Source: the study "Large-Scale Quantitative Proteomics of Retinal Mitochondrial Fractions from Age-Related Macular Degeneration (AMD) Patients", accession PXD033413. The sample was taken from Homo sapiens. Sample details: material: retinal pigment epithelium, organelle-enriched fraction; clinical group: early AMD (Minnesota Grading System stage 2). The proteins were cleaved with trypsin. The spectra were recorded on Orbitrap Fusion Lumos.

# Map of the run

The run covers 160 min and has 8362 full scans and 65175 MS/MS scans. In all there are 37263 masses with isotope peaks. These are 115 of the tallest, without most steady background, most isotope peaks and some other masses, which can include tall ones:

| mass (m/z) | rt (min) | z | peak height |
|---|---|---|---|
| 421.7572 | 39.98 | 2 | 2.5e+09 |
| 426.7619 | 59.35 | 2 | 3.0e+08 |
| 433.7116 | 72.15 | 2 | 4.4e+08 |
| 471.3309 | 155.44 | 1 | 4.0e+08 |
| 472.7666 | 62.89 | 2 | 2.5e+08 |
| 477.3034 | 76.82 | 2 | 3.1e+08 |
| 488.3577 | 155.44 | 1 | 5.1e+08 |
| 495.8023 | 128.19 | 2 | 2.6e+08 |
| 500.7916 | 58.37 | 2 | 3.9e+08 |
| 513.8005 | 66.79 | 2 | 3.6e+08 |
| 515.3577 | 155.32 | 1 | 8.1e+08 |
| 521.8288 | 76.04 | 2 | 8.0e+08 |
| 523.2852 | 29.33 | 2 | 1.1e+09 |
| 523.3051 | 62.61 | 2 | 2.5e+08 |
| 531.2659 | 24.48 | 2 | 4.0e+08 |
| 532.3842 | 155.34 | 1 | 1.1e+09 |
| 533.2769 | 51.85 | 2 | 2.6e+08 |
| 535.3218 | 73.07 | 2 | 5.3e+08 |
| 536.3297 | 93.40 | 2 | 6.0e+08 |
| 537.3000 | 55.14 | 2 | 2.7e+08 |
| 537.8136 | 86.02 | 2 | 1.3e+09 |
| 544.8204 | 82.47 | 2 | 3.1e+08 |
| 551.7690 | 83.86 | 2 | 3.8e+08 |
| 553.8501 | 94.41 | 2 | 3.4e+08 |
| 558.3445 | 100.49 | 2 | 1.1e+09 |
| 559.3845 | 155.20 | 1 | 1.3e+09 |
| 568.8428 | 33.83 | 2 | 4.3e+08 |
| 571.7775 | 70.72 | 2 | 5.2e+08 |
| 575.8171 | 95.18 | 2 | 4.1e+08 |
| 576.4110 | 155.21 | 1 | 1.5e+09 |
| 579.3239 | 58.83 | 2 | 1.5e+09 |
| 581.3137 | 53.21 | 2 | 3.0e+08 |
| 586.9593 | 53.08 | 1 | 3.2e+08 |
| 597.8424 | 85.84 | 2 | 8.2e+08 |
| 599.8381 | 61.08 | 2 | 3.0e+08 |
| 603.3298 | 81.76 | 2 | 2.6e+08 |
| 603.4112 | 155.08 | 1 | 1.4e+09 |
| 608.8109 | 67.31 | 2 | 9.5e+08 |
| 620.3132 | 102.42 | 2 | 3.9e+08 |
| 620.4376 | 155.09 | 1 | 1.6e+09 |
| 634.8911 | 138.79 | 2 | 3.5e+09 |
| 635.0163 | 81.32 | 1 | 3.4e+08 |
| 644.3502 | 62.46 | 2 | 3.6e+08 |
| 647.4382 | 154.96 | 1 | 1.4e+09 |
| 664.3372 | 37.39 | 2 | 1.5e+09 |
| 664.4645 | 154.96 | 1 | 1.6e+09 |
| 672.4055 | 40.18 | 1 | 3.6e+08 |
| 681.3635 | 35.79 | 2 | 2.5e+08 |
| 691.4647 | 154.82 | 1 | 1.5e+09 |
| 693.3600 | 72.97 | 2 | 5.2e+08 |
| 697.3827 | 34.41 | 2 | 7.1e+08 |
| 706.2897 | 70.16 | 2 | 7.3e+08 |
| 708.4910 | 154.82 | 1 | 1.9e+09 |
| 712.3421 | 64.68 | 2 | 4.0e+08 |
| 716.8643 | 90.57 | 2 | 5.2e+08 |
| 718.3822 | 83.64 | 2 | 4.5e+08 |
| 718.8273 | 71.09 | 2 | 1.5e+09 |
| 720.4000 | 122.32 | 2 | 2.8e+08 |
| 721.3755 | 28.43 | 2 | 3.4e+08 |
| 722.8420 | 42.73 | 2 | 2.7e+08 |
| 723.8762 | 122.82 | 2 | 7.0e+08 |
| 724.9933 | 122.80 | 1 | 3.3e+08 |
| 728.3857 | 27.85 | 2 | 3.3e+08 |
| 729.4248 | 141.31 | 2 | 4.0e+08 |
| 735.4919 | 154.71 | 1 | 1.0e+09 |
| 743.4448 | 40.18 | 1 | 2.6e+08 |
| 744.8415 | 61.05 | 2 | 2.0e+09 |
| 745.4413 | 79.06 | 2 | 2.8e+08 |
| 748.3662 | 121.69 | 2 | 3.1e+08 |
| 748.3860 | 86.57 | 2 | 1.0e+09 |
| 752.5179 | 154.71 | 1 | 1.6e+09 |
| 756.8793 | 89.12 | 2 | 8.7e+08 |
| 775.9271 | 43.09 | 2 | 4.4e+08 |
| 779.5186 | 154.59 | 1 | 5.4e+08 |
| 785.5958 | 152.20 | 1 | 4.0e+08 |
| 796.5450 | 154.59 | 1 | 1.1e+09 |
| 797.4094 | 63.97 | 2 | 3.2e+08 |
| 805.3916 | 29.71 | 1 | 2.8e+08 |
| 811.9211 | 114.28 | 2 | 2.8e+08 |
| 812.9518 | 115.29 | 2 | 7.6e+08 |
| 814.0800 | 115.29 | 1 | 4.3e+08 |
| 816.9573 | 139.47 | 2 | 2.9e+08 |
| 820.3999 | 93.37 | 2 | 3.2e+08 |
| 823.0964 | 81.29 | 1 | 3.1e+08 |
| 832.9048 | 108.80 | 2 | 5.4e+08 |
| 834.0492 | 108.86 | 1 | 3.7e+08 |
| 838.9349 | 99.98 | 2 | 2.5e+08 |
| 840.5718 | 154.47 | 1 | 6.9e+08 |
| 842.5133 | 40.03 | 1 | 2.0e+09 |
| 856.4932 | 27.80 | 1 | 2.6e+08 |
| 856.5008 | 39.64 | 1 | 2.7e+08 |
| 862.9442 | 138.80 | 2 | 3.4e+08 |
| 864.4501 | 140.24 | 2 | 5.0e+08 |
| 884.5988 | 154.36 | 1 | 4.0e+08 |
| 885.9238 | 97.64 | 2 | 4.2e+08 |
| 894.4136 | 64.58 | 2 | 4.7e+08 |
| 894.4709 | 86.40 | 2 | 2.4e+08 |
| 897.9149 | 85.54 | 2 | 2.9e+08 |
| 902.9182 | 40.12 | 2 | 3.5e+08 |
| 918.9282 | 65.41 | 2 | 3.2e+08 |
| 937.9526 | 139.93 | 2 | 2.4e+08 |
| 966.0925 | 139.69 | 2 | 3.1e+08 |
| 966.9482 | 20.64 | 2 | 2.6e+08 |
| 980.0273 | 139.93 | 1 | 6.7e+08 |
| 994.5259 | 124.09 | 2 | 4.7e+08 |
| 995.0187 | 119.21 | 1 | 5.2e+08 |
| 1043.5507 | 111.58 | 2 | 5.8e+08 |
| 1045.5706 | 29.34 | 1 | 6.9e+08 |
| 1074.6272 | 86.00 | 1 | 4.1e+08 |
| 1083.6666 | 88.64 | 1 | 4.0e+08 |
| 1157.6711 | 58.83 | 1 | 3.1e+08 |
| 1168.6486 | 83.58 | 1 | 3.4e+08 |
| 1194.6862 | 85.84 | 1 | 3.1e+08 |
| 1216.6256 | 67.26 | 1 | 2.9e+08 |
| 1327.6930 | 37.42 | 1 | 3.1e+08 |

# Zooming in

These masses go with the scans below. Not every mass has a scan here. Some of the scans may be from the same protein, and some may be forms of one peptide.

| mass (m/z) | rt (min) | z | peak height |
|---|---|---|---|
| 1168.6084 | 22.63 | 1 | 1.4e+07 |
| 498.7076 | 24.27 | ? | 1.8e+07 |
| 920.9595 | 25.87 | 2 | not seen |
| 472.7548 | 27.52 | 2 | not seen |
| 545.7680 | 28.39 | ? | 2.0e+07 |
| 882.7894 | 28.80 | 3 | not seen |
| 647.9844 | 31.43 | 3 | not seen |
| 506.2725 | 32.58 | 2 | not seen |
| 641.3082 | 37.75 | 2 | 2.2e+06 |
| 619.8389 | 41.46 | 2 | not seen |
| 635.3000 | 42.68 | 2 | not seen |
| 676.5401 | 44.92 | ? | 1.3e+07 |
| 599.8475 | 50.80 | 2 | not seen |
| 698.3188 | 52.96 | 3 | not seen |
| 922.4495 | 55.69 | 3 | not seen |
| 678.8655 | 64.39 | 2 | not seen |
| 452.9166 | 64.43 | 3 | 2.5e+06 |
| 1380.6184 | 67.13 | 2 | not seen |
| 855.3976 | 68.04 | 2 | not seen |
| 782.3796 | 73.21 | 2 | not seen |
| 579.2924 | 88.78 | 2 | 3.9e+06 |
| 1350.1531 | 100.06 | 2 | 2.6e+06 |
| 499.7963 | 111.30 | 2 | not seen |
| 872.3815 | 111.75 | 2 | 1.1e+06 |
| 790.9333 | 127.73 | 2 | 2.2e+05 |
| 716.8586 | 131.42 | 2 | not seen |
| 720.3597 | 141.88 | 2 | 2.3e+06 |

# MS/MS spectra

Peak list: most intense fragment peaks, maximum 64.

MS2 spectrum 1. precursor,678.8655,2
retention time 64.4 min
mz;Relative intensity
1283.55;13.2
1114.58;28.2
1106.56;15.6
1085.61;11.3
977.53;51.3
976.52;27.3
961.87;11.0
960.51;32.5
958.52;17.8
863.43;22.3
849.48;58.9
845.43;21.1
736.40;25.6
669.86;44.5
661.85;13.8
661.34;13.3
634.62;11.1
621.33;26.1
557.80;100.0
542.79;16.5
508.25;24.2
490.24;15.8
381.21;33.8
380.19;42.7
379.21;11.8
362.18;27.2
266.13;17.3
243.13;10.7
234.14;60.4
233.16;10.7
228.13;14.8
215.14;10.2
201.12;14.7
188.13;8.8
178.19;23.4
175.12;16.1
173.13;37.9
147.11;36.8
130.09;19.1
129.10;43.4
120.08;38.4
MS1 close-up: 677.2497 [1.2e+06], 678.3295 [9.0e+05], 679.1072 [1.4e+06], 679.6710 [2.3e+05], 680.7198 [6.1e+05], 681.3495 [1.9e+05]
Peptide: ELHQLQNLFSK (confidence 0.99)
Source protein: GPI ethanolamine phosphate transferase 3, catalytic subunit (PIGO, Q8TEQ8)
Ion assignments: 120.08 Imm-F, 129.10 y1-H2O, 130.09 y1-NH3, 147.11 y1, 215.14 a2, 228.13 internal-NL, 234.14 y2, 243.13 b2, 266.13 internal-HQ, 362.18 b3-H2O, 379.21 internal-LHQ, 380.19 b3, 381.21 y3, 490.24 b4-H2O, 508.25 b4, 557.80 y9++, 621.33 b5, 669.86 parent-H2O++, 736.40 y6, 845.43 b7-H2O, 849.48 y7, 863.43 b7, 958.52 b8-H2O, 960.51 y8-NH3, 976.52 b8, 977.53 y8, 1106.56 b9-NH3, 1114.58 y9

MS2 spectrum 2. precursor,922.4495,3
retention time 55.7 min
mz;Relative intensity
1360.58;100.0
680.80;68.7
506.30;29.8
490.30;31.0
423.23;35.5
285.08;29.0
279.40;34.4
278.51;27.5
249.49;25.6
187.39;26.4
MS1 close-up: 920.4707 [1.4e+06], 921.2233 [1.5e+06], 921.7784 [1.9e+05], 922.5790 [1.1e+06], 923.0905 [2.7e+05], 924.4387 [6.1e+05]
Peptide: no reliable match

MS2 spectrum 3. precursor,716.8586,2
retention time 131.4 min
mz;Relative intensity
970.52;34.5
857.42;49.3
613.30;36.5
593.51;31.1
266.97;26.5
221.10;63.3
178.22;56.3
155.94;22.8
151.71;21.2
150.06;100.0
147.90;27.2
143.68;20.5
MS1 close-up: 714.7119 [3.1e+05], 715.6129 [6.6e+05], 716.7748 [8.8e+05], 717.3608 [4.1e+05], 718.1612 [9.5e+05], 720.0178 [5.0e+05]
Peptide: AVAENQPFLIEAM (confidence 0.90)
Source protein: 2-oxoisovalerate dehydrogenase subunit alpha, mitochondrial (BCKDHA, P12694)
Ion assignments: 150.06 y1, 221.10 y2, 613.30 b6, 857.42 b8, 970.52 b9

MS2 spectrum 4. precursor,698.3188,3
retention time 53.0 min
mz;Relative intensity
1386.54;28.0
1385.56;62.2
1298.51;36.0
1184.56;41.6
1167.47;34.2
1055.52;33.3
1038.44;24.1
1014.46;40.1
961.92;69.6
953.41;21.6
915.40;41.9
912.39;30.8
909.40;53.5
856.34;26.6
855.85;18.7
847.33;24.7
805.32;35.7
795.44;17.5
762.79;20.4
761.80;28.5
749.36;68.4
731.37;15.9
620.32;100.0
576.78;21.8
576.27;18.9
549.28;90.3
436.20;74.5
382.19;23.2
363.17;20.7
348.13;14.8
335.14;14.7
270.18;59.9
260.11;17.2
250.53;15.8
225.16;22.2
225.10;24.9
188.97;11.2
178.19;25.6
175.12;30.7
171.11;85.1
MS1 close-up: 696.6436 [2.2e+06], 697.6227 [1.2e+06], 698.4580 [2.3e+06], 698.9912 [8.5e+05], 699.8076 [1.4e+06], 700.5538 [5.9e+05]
Peptide: AVVLTSHSMEEC(cam)EALC(cam)TR (confidence 0.99)
Source protein: Retinal-specific phospholipid-transporting ATPase ABCA4 (ABCA4, P78363)
Ion assignments: 171.11 b2, 175.12 y1, 225.10 internal-SH, 270.18 b3, 436.20 y3, 549.28 y4, 620.32 y5, 749.36 y6, 761.80 y12++, 795.44 b8, 805.32 y13++, 847.33 y14-NH3++, 855.85 y14++, 856.34 y14++ isotope, 909.40 y7, 912.39 y15++, 953.41 y16-NH3++, 961.92 y16++, 1038.44 y8, 1055.52 b10, 1167.47 y9, 1184.56 b11, 1298.51 y10, 1385.56 y11

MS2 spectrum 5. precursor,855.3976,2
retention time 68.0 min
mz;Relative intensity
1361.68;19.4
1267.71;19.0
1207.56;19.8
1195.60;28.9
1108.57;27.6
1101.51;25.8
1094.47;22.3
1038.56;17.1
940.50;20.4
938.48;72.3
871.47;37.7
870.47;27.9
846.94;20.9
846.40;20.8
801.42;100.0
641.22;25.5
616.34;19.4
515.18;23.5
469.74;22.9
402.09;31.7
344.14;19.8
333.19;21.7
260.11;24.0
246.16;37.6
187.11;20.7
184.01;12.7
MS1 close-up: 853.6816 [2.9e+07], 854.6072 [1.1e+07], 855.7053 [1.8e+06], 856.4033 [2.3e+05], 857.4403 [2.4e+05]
Peptide: C(pyrocam)EELSGLHGQLQEAR (confidence 0.70)
Source protein: Ribosome-binding protein 1 (RRBP1, Q9P2E9), if the peptide is right
Ion assignments: 246.16 y2, 402.09 b3, 469.74 y8++, 515.18 b4, 616.34 y5, 641.22 b6-H2O, 801.42 y7, 846.40 parent-H2O++, 938.48 y8, 1094.47 b10, 1108.57 y10, 1195.60 y11, 1207.56 b11

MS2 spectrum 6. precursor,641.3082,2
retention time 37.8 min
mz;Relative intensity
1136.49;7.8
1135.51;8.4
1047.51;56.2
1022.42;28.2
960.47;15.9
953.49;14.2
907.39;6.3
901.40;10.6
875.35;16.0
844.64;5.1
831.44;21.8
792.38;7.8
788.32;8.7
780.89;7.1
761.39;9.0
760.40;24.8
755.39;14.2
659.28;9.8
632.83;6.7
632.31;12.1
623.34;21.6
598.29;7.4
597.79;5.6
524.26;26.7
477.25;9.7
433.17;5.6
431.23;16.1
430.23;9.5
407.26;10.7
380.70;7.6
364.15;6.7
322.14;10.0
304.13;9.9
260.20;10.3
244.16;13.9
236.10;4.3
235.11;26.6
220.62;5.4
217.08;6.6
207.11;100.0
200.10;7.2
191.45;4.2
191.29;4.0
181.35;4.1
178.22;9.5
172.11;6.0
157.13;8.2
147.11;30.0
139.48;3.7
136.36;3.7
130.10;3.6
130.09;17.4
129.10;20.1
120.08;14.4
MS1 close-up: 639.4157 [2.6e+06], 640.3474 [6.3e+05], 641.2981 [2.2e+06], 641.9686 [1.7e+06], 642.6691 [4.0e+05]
Peptide: SFSEAHSEFLK (confidence 0.99)
Source protein: Protein disulfide-isomerase A3 (PDIA3, P30101)
Ion assignments: 120.08 Imm-F, 129.10 y1-H2O, 130.09 y1-NH3, 147.11 y1, 207.11 a2, 217.08 internal-SE, 235.11 b2, 260.20 y2, 304.13 b3-H2O, 322.14 b3, 380.70 y6++, 407.26 y3, 433.17 b4-H2O, 524.26 y9++, 597.79 y10++, 598.29 y10++ isotope, 623.34 y5, 632.31 parent-H2O++, 659.28 b6, 760.40 y6, 831.44 y7, 875.35 b8, 960.47 y8, 1022.42 b9, 1047.51 y9, 1135.51 b10

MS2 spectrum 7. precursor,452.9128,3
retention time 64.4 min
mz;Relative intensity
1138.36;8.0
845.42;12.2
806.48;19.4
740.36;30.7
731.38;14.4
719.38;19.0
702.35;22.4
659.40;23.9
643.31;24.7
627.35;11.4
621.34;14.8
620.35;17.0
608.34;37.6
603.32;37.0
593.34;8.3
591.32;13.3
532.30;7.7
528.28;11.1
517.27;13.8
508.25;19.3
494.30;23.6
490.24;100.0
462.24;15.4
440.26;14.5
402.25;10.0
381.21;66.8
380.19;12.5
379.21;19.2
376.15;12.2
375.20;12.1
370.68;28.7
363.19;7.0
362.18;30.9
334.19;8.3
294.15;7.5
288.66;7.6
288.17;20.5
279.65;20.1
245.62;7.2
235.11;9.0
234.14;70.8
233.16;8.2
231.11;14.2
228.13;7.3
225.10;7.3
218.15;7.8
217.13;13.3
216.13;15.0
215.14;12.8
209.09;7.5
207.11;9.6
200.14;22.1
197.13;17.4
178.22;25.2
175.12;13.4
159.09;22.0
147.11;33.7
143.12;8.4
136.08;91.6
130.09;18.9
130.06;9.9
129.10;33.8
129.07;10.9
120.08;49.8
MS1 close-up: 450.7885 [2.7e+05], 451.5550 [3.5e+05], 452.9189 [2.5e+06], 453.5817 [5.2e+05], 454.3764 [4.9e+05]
Same neutral mass as scan 1, in a different charge state and at about the same time. The peaks in common include scan 1's b3, b4, y1, y2 and y3.
Peptide: ELHQLQNLFSK (confidence 0.99)
Source protein: GPI ethanolamine phosphate transferase 3, catalytic subunit (PIGO, Q8TEQ8)
Ion assignments: 120.08 Imm-F, 129.10 y1-H2O, 130.09 y1-NH3, 147.11 y1, 200.14 internal-NL-CO, 207.11 internal-FS-CO, 215.14 a2, 216.13 y2-H2O, 228.13 internal-NL, 234.14 y2, 235.11 internal-FS, 245.62 b4-H2O++, 362.18 b3-H2O, 375.20 b6++, 379.21 internal-LHQ, 380.19 b3, 381.21 y3, 490.24 b4-H2O, 494.30 y4, 508.25 b4, 591.32 y5-NH3, 593.34 a5, 603.32 b5-H2O, 608.34 y5, 621.34 b5, 719.38 y6-NH3, 731.38 b6-H2O, 845.42 b7-H2O

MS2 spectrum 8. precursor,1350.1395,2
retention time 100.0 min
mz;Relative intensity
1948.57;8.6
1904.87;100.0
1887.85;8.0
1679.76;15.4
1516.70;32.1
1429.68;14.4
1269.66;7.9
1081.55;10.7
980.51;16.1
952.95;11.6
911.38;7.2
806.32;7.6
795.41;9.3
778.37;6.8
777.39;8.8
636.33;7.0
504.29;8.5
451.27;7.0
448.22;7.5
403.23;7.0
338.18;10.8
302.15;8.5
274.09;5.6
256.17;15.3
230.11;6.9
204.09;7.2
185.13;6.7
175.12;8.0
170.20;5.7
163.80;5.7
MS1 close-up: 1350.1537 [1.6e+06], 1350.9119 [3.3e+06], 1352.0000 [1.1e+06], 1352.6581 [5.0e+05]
Peptide: AIAFTQYPQYSC(cam)STTGSSLNAIYR (confidence 0.99)
Source protein: Ferrochelatase, mitochondrial (FECH, P22830)
Ion assignments: 175.12 y1, 185.13 b2, 230.11 internal-TQ, 256.17 b3, 338.18 y2, 403.23 b4, 448.22 internal-AFTQ, 451.27 y3, 504.29 b5, 777.39 b7-H2O, 778.37 b7-NH3, 795.41 b7, 952.95 y17++, 980.51 y9, 1081.55 y10, 1269.66 y12, 1429.68 y13, 1516.70 y14, 1679.76 y15, 1887.85 y17-NH3, 1904.87 y17

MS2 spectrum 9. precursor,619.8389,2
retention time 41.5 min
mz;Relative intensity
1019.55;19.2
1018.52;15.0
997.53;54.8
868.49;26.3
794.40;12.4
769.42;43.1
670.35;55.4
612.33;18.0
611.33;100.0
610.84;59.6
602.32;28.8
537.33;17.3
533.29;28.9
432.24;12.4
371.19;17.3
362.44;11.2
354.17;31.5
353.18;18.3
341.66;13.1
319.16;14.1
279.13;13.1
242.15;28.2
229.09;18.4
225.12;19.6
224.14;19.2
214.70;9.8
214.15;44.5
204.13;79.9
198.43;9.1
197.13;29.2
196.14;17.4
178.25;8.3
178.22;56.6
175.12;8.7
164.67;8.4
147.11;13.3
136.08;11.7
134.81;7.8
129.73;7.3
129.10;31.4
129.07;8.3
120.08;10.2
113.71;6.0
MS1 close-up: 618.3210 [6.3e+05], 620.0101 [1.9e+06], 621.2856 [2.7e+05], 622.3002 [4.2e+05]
Peptide: QLEVVHTLDGK (confidence 0.99)
Source protein: E3 UFM1-protein ligase 1 (UFL1, O94874)
Ion assignments: 129.10 y1-H2O, 147.11 y1, 204.13 y2, 214.15 a2, 224.14 b2-H2O, 225.12 b2-NH3, 242.15 b2, 319.16 y3, 353.18 b3-H2O, 354.17 b3-NH3, 371.19 b3, 432.24 y4, 533.29 y5, 610.84 parent-H2O++, 611.33 parent-NH3++, 670.35 y6, 769.42 y7, 868.49 y8, 997.53 y9, 1018.52 b9-NH3

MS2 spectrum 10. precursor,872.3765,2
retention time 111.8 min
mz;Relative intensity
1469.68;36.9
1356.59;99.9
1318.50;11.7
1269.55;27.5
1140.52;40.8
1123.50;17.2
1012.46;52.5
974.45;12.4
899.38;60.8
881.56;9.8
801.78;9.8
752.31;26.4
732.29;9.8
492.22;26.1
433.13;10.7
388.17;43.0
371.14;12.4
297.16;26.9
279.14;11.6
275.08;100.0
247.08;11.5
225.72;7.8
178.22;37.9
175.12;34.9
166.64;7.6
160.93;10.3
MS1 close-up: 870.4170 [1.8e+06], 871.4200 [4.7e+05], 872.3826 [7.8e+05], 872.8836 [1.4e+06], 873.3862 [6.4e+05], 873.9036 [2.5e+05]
Peptide: NC(cam)ISEQLFMEMADR (confidence 0.99)
Source protein: Alpha-N-acetylgalactosaminidase (NAGA, P17050)
Ion assignments: 175.12 y1, 247.08 a2, 275.08 b2, 371.14 b3-NH3, 388.17 b3, 492.22 y4, 732.29 b6, 752.31 y6, 899.38 y7, 974.45 b8-H2O, 1012.46 y8, 1123.50 b9, 1140.52 y9, 1269.55 y10, 1356.59 y11, 1469.68 y12

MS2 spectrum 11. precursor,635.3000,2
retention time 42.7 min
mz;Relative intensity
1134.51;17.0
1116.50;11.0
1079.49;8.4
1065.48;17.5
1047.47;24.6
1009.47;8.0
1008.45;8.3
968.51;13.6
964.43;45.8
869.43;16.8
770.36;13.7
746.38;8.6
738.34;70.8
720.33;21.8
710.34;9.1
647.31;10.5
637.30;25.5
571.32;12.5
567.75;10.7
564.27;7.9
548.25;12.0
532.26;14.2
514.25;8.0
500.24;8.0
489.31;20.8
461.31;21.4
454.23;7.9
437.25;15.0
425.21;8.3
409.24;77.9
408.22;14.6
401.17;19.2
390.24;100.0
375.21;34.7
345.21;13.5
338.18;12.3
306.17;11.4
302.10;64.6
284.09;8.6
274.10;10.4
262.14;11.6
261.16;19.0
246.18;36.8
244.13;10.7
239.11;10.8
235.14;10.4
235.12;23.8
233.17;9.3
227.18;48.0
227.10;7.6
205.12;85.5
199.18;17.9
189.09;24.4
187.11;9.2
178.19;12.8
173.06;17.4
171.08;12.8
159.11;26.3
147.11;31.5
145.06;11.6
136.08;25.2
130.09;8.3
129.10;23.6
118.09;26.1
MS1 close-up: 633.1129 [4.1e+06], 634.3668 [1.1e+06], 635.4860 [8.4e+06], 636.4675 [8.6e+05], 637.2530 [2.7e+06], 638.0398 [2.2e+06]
Peptide: N(deam)GEVVHTPETSV (confidence 0.99)
Source protein: Monocarboxylate transporter 4 (SLC16A3, O15427)
Ion assignments: 118.09 y1, 145.06 a2, 171.08 internal-TS-H2O, 173.06 b2, 187.11 y2-H2O, 189.09 internal-TS, 205.12 y2, 227.10 internal-PE, 239.11 internal-HT, 274.10 a3, 284.09 b3-H2O, 302.10 b3, 306.17 y3, 338.18 internal-VHT, 401.17 b4, 437.25 internal-VVHT, 500.24 b5, 514.25 y5-H2O, 532.26 y5, 567.75 b11-H2O++, 637.30 b6, 710.34 a7, 720.33 b7-H2O, 738.34 b7, 770.36 y7, 869.43 y8, 964.43 b9, 968.51 y9, 1047.47 b10-H2O, 1065.48 b10, 1134.51 b11-H2O

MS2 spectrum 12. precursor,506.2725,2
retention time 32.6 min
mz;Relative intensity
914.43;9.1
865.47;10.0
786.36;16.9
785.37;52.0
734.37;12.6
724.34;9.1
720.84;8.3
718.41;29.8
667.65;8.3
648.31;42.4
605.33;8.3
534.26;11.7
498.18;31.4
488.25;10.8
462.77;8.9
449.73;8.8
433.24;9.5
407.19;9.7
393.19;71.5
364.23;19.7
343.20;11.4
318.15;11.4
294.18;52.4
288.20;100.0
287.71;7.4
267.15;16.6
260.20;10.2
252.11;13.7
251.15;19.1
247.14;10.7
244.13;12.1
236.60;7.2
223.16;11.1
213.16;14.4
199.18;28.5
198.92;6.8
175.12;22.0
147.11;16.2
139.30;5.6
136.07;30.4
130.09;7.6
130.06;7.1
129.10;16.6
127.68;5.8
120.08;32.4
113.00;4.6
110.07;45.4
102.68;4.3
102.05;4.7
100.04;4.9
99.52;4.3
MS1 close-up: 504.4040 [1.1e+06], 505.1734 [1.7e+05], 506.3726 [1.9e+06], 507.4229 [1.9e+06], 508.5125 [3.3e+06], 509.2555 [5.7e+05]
Peptide: LIHNMDLR (confidence 0.99)
Source protein: Hormone-sensitive lipase (LIPE, Q05469)
Ion assignments: 110.07 Imm-H, 175.12 y1, 199.18 a2, 223.16 internal-IH-CO, 251.15 internal-IH, 252.11 internal-HN, 288.20 y2, 364.23 b3, 393.19 y6++, 449.73 y7++, 498.18 internal-HNMD, 648.31 y5, 724.34 b6, 785.37 y6

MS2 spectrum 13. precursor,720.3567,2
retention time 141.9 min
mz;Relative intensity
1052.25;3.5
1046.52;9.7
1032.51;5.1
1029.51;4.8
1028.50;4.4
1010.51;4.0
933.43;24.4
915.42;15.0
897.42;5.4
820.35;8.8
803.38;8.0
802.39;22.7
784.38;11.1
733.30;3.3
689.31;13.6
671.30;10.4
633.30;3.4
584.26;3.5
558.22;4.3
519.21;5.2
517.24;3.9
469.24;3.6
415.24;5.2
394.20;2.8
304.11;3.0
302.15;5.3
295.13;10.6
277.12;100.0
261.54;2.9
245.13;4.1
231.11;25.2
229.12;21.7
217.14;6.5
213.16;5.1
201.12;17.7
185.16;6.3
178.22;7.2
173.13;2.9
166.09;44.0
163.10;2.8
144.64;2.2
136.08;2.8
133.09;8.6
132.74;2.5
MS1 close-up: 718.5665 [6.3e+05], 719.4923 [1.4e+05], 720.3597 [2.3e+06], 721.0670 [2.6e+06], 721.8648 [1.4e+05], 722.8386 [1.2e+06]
Peptide: ISDTGSAGLMLVEF (confidence 0.99)
Source protein: Protein disulfide-isomerase A3 (PDIA3, P30101)
Ion assignments: 166.09 y1, 173.13 a2, 185.16 internal-LV-CO, 201.12 b2, 213.16 internal-LV, 217.14 internal-LM-CO, 229.12 internal-VE, 245.13 internal-LM, 277.12 y2-H2O, 295.13 y2, 302.15 internal-GLM, 304.11 internal-SDT, 394.20 y3, 415.24 internal-GLML, 671.30 b8-H2O, 689.31 b8, 784.38 b9-H2O, 802.39 b9, 915.42 b10-H2O, 933.43 b10, 1028.50 b11-H2O, 1029.51 b11-H2O isotope, 1046.52 b11

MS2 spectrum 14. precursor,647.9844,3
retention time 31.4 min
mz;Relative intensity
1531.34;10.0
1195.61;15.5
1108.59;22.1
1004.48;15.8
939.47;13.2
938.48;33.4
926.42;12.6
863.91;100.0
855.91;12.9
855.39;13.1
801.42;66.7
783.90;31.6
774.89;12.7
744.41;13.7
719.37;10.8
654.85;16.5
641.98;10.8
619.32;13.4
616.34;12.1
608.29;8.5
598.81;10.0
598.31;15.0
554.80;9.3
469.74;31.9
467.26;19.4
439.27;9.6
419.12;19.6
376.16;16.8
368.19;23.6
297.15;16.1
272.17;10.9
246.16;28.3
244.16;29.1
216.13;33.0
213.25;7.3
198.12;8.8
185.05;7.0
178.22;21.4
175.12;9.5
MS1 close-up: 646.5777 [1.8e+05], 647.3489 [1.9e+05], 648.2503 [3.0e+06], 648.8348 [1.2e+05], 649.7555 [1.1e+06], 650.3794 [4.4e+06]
Peptide: SKC(cam)EELSGLHGQLQEAR (confidence 0.99)
Source protein: Ribosome-binding protein 1 (RRBP1, Q9P2E9)
Ion assignments: 175.12 y1, 198.12 b2-H2O, 216.13 b2, 246.16 y2, 376.16 b3, 419.12 internal-C(cam)EE, 469.74 y8++, 554.80 y10++, 598.31 y11++, 616.34 y5, 641.98 parent-H2O+++, 654.85 y12++, 719.37 y13++, 744.41 y6, 774.89 y14-H2O++, 783.90 y14++, 801.42 y7, 855.39 y15-NH3++, 863.91 y15++, 938.48 y8, 1004.48 b9, 1108.59 y10, 1195.61 y11

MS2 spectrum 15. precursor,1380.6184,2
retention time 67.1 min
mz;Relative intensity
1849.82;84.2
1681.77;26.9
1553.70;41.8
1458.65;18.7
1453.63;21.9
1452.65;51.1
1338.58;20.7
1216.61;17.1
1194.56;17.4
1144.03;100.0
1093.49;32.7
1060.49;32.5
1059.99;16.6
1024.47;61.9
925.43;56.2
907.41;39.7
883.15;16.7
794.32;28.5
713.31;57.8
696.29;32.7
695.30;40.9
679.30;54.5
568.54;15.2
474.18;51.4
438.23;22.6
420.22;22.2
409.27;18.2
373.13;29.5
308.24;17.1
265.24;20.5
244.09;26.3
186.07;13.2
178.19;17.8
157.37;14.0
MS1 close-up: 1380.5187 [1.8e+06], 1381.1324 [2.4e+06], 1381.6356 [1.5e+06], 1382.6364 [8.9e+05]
Peptide: NEETPAAPTPAGATGGSSAWLDSSSENR (confidence 0.99)
Source protein: Mitochondrial antiviral-signaling protein (MAVS, Q7Z434)
Ion assignments: 244.09 b2, 373.13 b3, 438.23 internal-PAAPT, 474.18 b4, 679.30 y6, 695.30 b7-H2O, 696.29 b7-NH3, 713.31 b7, 794.32 y7, 907.41 y8, 925.43 y19++, 1024.47 y21++, 1059.99 y22++, 1060.49 y22++ isotope, 1093.49 y9, 1144.03 y24++, 1194.56 y25++, 1338.58 y12, 1452.65 y14, 1553.70 y15, 1849.82 y19

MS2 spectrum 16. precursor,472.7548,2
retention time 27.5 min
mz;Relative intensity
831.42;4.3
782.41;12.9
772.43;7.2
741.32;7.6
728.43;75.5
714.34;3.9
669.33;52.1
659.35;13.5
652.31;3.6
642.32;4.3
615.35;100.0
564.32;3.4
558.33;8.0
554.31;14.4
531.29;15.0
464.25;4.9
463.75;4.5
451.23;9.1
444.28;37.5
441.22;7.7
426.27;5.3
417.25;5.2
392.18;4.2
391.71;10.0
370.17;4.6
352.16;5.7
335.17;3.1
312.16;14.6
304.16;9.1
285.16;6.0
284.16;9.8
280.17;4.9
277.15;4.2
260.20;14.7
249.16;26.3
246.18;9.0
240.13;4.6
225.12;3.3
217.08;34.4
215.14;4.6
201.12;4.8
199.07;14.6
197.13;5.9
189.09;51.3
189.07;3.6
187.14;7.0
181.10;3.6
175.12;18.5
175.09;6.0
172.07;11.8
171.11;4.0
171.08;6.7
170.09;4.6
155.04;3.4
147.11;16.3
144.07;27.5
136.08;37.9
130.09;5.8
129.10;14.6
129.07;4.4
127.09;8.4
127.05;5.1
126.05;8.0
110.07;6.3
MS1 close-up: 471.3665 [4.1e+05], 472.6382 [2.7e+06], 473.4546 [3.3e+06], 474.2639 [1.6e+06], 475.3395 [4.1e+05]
Peptide: DTLGNPTVK (confidence 0.99)
Source protein: Retinal-specific phospholipid-transporting ATPase ABCA4 (ABCA4, P78363)
Ion assignments: 129.10 y1-H2O, 130.09 y1-NH3, 147.11 y1, 171.11 internal-LG, 172.07 internal-GN, 187.14 internal-TL-CO, 189.09 a2, 197.13 internal-TL-H2O, 199.07 b2-H2O, 201.12 internal-TV, 215.14 internal-TL, 217.08 b2, 246.18 y2, 285.16 internal-LGN, 312.16 b3-H2O, 370.17 internal-GNPT, 426.27 y4-H2O, 444.28 y4, 463.75 parent-H2O++, 464.25 parent-H2O++ isotope, 558.33 y5, 615.35 y6, 728.43 y7

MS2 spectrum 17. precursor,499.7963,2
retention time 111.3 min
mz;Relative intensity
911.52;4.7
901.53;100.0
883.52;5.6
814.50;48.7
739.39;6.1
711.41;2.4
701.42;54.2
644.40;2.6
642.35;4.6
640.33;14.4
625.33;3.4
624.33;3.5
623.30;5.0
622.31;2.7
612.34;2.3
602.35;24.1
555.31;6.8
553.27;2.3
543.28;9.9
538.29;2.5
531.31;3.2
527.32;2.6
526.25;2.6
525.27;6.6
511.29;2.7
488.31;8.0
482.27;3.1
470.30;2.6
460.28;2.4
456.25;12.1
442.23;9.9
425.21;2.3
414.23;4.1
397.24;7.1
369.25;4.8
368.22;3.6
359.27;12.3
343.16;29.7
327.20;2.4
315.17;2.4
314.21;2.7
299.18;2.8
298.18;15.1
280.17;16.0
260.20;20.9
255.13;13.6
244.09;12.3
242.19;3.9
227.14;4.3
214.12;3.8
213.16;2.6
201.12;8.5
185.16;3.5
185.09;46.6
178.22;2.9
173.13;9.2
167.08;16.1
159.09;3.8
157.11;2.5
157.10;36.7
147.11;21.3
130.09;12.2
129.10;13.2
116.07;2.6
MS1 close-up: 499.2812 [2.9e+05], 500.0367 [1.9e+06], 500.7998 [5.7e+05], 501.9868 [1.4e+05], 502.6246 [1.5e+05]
Peptide: SPIVLVENK (confidence 0.80); or PSIVLVENK (confidence 0.15)
Source protein: Protein prenyltransferase alpha subunit repeat-containing protein 1 (PTAR1, Q7Z6K3), if the peptide is right
Ion assignments (first sequence): 129.10 y1-H2O, 130.09 y1-NH3, 147.11 y1, 157.10 a2, 167.08 b2-H2O, 185.09 b2, 185.16 internal-IV-CO, 213.16 internal-IV, 244.09 internal-EN, 280.17 b3-H2O, 298.18 b3, 343.16 internal-VEN, 369.25 a4, 397.24 b4, 456.25 internal-LVEN, 602.35 y5, 701.42 y6, 814.50 y7

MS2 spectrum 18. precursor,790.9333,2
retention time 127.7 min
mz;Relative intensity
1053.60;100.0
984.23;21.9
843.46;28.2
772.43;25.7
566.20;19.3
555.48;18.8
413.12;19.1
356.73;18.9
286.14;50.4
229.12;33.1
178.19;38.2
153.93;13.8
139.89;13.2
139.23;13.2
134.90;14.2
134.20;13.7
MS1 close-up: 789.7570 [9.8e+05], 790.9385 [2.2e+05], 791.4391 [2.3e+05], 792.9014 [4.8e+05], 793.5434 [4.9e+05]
Peptide: DLGLEPLALAEQGVR (confidence 0.90)
Source protein: Protocadherin gamma-A2 (PCDHGA2, Q9Y5H1)
Ion assignments: 229.12 b2, 286.14 b3, 772.43 y7, 843.46 y8, 1053.60 y10

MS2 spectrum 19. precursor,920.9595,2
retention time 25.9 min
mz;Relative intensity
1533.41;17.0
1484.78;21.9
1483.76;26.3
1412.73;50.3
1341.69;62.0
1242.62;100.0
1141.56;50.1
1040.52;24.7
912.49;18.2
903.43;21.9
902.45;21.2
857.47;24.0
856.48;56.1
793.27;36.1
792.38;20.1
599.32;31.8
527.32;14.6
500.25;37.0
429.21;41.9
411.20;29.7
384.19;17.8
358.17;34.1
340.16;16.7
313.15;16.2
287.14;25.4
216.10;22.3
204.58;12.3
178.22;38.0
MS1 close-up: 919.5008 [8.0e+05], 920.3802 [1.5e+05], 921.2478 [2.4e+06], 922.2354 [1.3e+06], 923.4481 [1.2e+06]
Peptide: SGAAAAAVTTETAQHAQGAK (confidence 0.90)
Source protein: Ferrochelatase, mitochondrial (FECH, P22830)
Ion assignments: 216.10 b3, 287.14 b4, 340.16 b5-H2O, 358.17 b5, 411.20 b6-H2O, 429.21 b6, 500.25 b7, 599.32 b8, 1040.52 y10, 1141.56 y11, 1242.62 y12, 1341.69 y13, 1412.73 y14, 1483.76 y15

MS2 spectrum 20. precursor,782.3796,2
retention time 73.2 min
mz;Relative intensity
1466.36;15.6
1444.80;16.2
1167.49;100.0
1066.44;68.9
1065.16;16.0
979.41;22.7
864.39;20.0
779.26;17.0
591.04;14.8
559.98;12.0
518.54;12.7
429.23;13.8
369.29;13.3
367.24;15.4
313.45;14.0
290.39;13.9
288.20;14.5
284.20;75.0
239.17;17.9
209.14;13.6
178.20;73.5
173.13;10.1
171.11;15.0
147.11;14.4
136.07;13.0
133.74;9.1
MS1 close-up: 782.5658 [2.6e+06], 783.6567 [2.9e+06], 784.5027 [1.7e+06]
Peptide: LGLLTSDADC(cam)EIEK (confidence 0.99)
Source protein: Alpha-catulin (CTNNAL1, Q9UBT7)
Ion assignments: 147.11 y1, 171.11 b2, 284.20 b3, 864.39 y7, 979.41 y8, 1066.44 y9, 1167.49 y10

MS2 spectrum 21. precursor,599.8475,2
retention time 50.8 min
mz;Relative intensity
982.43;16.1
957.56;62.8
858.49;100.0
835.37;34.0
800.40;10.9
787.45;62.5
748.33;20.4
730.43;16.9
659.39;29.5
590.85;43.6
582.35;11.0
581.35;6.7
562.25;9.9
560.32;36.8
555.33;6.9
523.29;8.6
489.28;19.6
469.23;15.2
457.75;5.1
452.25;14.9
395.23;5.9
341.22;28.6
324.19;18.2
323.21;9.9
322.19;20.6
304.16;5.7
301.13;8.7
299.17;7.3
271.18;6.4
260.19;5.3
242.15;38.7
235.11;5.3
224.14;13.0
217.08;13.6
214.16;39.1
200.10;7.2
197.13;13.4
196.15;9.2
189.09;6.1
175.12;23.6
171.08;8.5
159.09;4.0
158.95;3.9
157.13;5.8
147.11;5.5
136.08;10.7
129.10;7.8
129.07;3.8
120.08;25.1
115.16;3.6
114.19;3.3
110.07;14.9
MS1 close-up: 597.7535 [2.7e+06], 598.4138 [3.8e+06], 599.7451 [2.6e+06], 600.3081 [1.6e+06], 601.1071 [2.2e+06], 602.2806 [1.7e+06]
Peptide: QLVAGAVAGAVSR (confidence 0.99)
Source protein: Mitochondrial adenyl nucleotide antiporter SLC25A23 (SLC25A23, Q9BV35)
Ion assignments: 129.07 internal-AG, 175.12 y1, 200.10 internal-AGA, 214.16 a2, 224.14 b2-H2O, 242.15 b2, 299.17 internal-VAGA, 323.21 b3-H2O, 324.19 b3-NH3, 341.22 b3, 395.23 b4-NH3, 452.25 b5-NH3, 489.28 y5, 523.29 b6-NH3, 560.32 y6, 590.85 parent-H2O++, 659.39 y7, 730.43 y8, 787.45 y9, 858.49 y10, 957.56 y11

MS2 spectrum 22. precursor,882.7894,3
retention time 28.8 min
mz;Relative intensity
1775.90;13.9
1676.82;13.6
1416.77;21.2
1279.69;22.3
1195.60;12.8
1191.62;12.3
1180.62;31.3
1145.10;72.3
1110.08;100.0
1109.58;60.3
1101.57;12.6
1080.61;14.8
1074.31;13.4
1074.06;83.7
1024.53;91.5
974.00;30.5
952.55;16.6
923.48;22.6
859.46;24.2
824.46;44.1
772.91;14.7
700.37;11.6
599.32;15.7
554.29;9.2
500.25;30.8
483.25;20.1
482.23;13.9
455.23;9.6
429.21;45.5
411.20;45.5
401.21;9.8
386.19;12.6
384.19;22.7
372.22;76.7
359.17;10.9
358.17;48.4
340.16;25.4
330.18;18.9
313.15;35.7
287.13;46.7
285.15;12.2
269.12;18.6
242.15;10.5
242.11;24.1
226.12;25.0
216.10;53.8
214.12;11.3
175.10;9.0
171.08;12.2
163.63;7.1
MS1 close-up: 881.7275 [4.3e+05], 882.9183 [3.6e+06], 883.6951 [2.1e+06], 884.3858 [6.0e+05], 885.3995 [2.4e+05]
Relative to scan 19, this peptide measures about 805.44 Da heavier. Recurring here: scan 19's b3, b4, b5, b6, b7 and b8.
Peptide: SGAAAAAVTTETAQHAQGAKPQVQPQK (confidence 0.99)
Source protein: Ferrochelatase, mitochondrial (FECH, P22830)
Ion assignments: 214.12 internal-AAA, 216.10 b3, 226.12 internal-PQ, 242.15 internal-AAV, 269.12 b4-H2O, 285.15 internal-AAAA, 287.13 b4, 330.18 a5, 340.16 b5-H2O, 358.17 b5, 372.22 y3, 401.21 a6, 411.20 b6-H2O, 429.21 b6, 482.23 b7-H2O, 483.25 y4-NH3, 500.25 b7, 599.32 b8, 700.37 b9, 772.91 y14++, 824.46 y7, 923.48 y17++, 952.55 y8, 974.00 y18++, 1024.53 b22++, 1074.06 b23++, 1080.61 y10, 1109.58 y21++, 1110.08 y21++ isotope, 1145.10 y22++, 1180.62 y23++, 1191.62 y11-NH3, 1279.69 y12, 1416.77 y13, 1676.82 b19-H2O

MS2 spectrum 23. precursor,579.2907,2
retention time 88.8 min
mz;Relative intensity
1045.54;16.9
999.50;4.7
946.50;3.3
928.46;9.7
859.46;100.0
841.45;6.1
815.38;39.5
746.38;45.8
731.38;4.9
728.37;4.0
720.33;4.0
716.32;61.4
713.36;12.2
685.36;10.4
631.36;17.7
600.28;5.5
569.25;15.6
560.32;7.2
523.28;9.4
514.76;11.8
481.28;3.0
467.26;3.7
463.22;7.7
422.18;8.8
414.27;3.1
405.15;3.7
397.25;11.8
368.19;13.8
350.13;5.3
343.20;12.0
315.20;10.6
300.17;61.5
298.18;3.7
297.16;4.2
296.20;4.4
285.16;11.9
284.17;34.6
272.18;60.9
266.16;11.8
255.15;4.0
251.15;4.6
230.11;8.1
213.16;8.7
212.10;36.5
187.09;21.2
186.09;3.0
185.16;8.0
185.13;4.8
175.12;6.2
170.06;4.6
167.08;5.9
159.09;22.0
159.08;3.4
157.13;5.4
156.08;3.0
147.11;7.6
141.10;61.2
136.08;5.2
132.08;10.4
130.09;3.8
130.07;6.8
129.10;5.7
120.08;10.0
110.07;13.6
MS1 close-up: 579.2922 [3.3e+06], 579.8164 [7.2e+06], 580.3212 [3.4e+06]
Peptide: ASALVFFSC(cam)R (confidence 0.99)
Source protein: Alpha-N-acetylgalactosaminidase (NAGA, P17050)
Ion assignments: 120.08 Imm-F, 159.08 b2, 175.12 y1, 212.10 b3-H2O, 230.11 b3, 315.20 a4, 343.20 b4, 405.15 y3-NH3, 422.18 y3, 569.25 y4, 716.32 y5, 815.38 y6, 928.46 y7, 999.50 y8
Further peaks fit a co-eluting peptide: LWLDAYLHK/2 at m/z 579.82, with 147.11 y1, 284.17 y2, 300.17 b2, 397.25 y3, 560.32 y4, 631.36 y5, 746.38 y6, 859.46 y7, 1045.54 y8

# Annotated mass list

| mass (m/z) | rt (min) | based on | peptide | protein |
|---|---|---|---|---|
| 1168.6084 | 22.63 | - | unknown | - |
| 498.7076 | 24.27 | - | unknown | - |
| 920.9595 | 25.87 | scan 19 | SGAAAAAVTTETAQHAQGAK | FECH |
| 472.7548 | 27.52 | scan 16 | DTLGNPTVK | ABCA4 |
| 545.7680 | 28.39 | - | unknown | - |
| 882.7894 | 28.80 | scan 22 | SGAAAAAVTTETAQHAQGAKPQVQPQK | FECH |
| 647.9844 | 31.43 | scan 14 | SKC(cam)EELSGLHGQLQEAR | RRBP1 |
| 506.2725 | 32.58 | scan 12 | LIHNMDLR | LIPE |
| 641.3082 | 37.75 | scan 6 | SFSEAHSEFLK | PDIA3 |
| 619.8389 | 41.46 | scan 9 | QLEVVHTLDGK | UFL1 |
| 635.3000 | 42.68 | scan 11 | N(deam)GEVVHTPETSV | SLC16A3 |
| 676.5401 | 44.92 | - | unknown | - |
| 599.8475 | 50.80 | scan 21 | QLVAGAVAGAVSR | SLC25A23 |
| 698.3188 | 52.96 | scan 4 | AVVLTSHSMEEC(cam)EALC(cam)TR | ABCA4 |
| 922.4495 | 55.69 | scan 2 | unknown | - |
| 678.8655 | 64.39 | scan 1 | ELHQLQNLFSK | PIGO |
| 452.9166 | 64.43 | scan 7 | ELHQLQNLFSK | PIGO |
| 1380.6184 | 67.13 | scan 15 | NEETPAAPTPAGATGGSSAWLDSSSENR | MAVS |
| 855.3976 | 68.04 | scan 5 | C(pyrocam)EELSGLHGQLQEAR (uncertain) | RRBP1, if the peptide is right |
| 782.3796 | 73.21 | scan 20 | LGLLTSDADC(cam)EIEK | CTNNAL1 |
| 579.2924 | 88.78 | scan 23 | ASALVFFSC(cam)R | NAGA |
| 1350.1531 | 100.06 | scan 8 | AIAFTQYPQYSC(cam)STTGSSLNAIYR | FECH |
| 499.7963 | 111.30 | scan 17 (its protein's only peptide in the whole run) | SPIVLVENK (uncertain) | PTAR1, if the peptide is right (rests on one peptide) |
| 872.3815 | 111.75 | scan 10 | NC(cam)ISEQLFMEMADR | NAGA |
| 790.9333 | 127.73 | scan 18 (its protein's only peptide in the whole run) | DLGLEPLALAEQGVR | PCDHGA2 (rests on one peptide) |
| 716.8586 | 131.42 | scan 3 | AVAENQPFLIEAM | BCKDHA |
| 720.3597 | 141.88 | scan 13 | ISDTGSAGLMLVEF | PDIA3 |

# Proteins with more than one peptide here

- Scans 4 and 16: 2 peptides of Retinal-specific phospholipid-transporting ATPase ABCA4 (ABCA4, P78363). These scans cover residues 453-461 and 2122-2139 of its 2273 residues.
- Scans 6 and 13: 2 peptides of Protein disulfide-isomerase A3 (PDIA3, P30101). These scans cover residues 39-52 and 163-173 of its 505 residues.
- Scans 8, 19 and 22: 3 peptides of Ferrochelatase, mitochondrial (FECH, P22830). These scans cover residues 38-64 and 185-208 of its 423 residues.
- Scans 10 and 23: 2 peptides of Alpha-N-acetylgalactosaminidase (NAGA, P17050). These scans cover residues 48-61 and 335-344 of its 411 residues.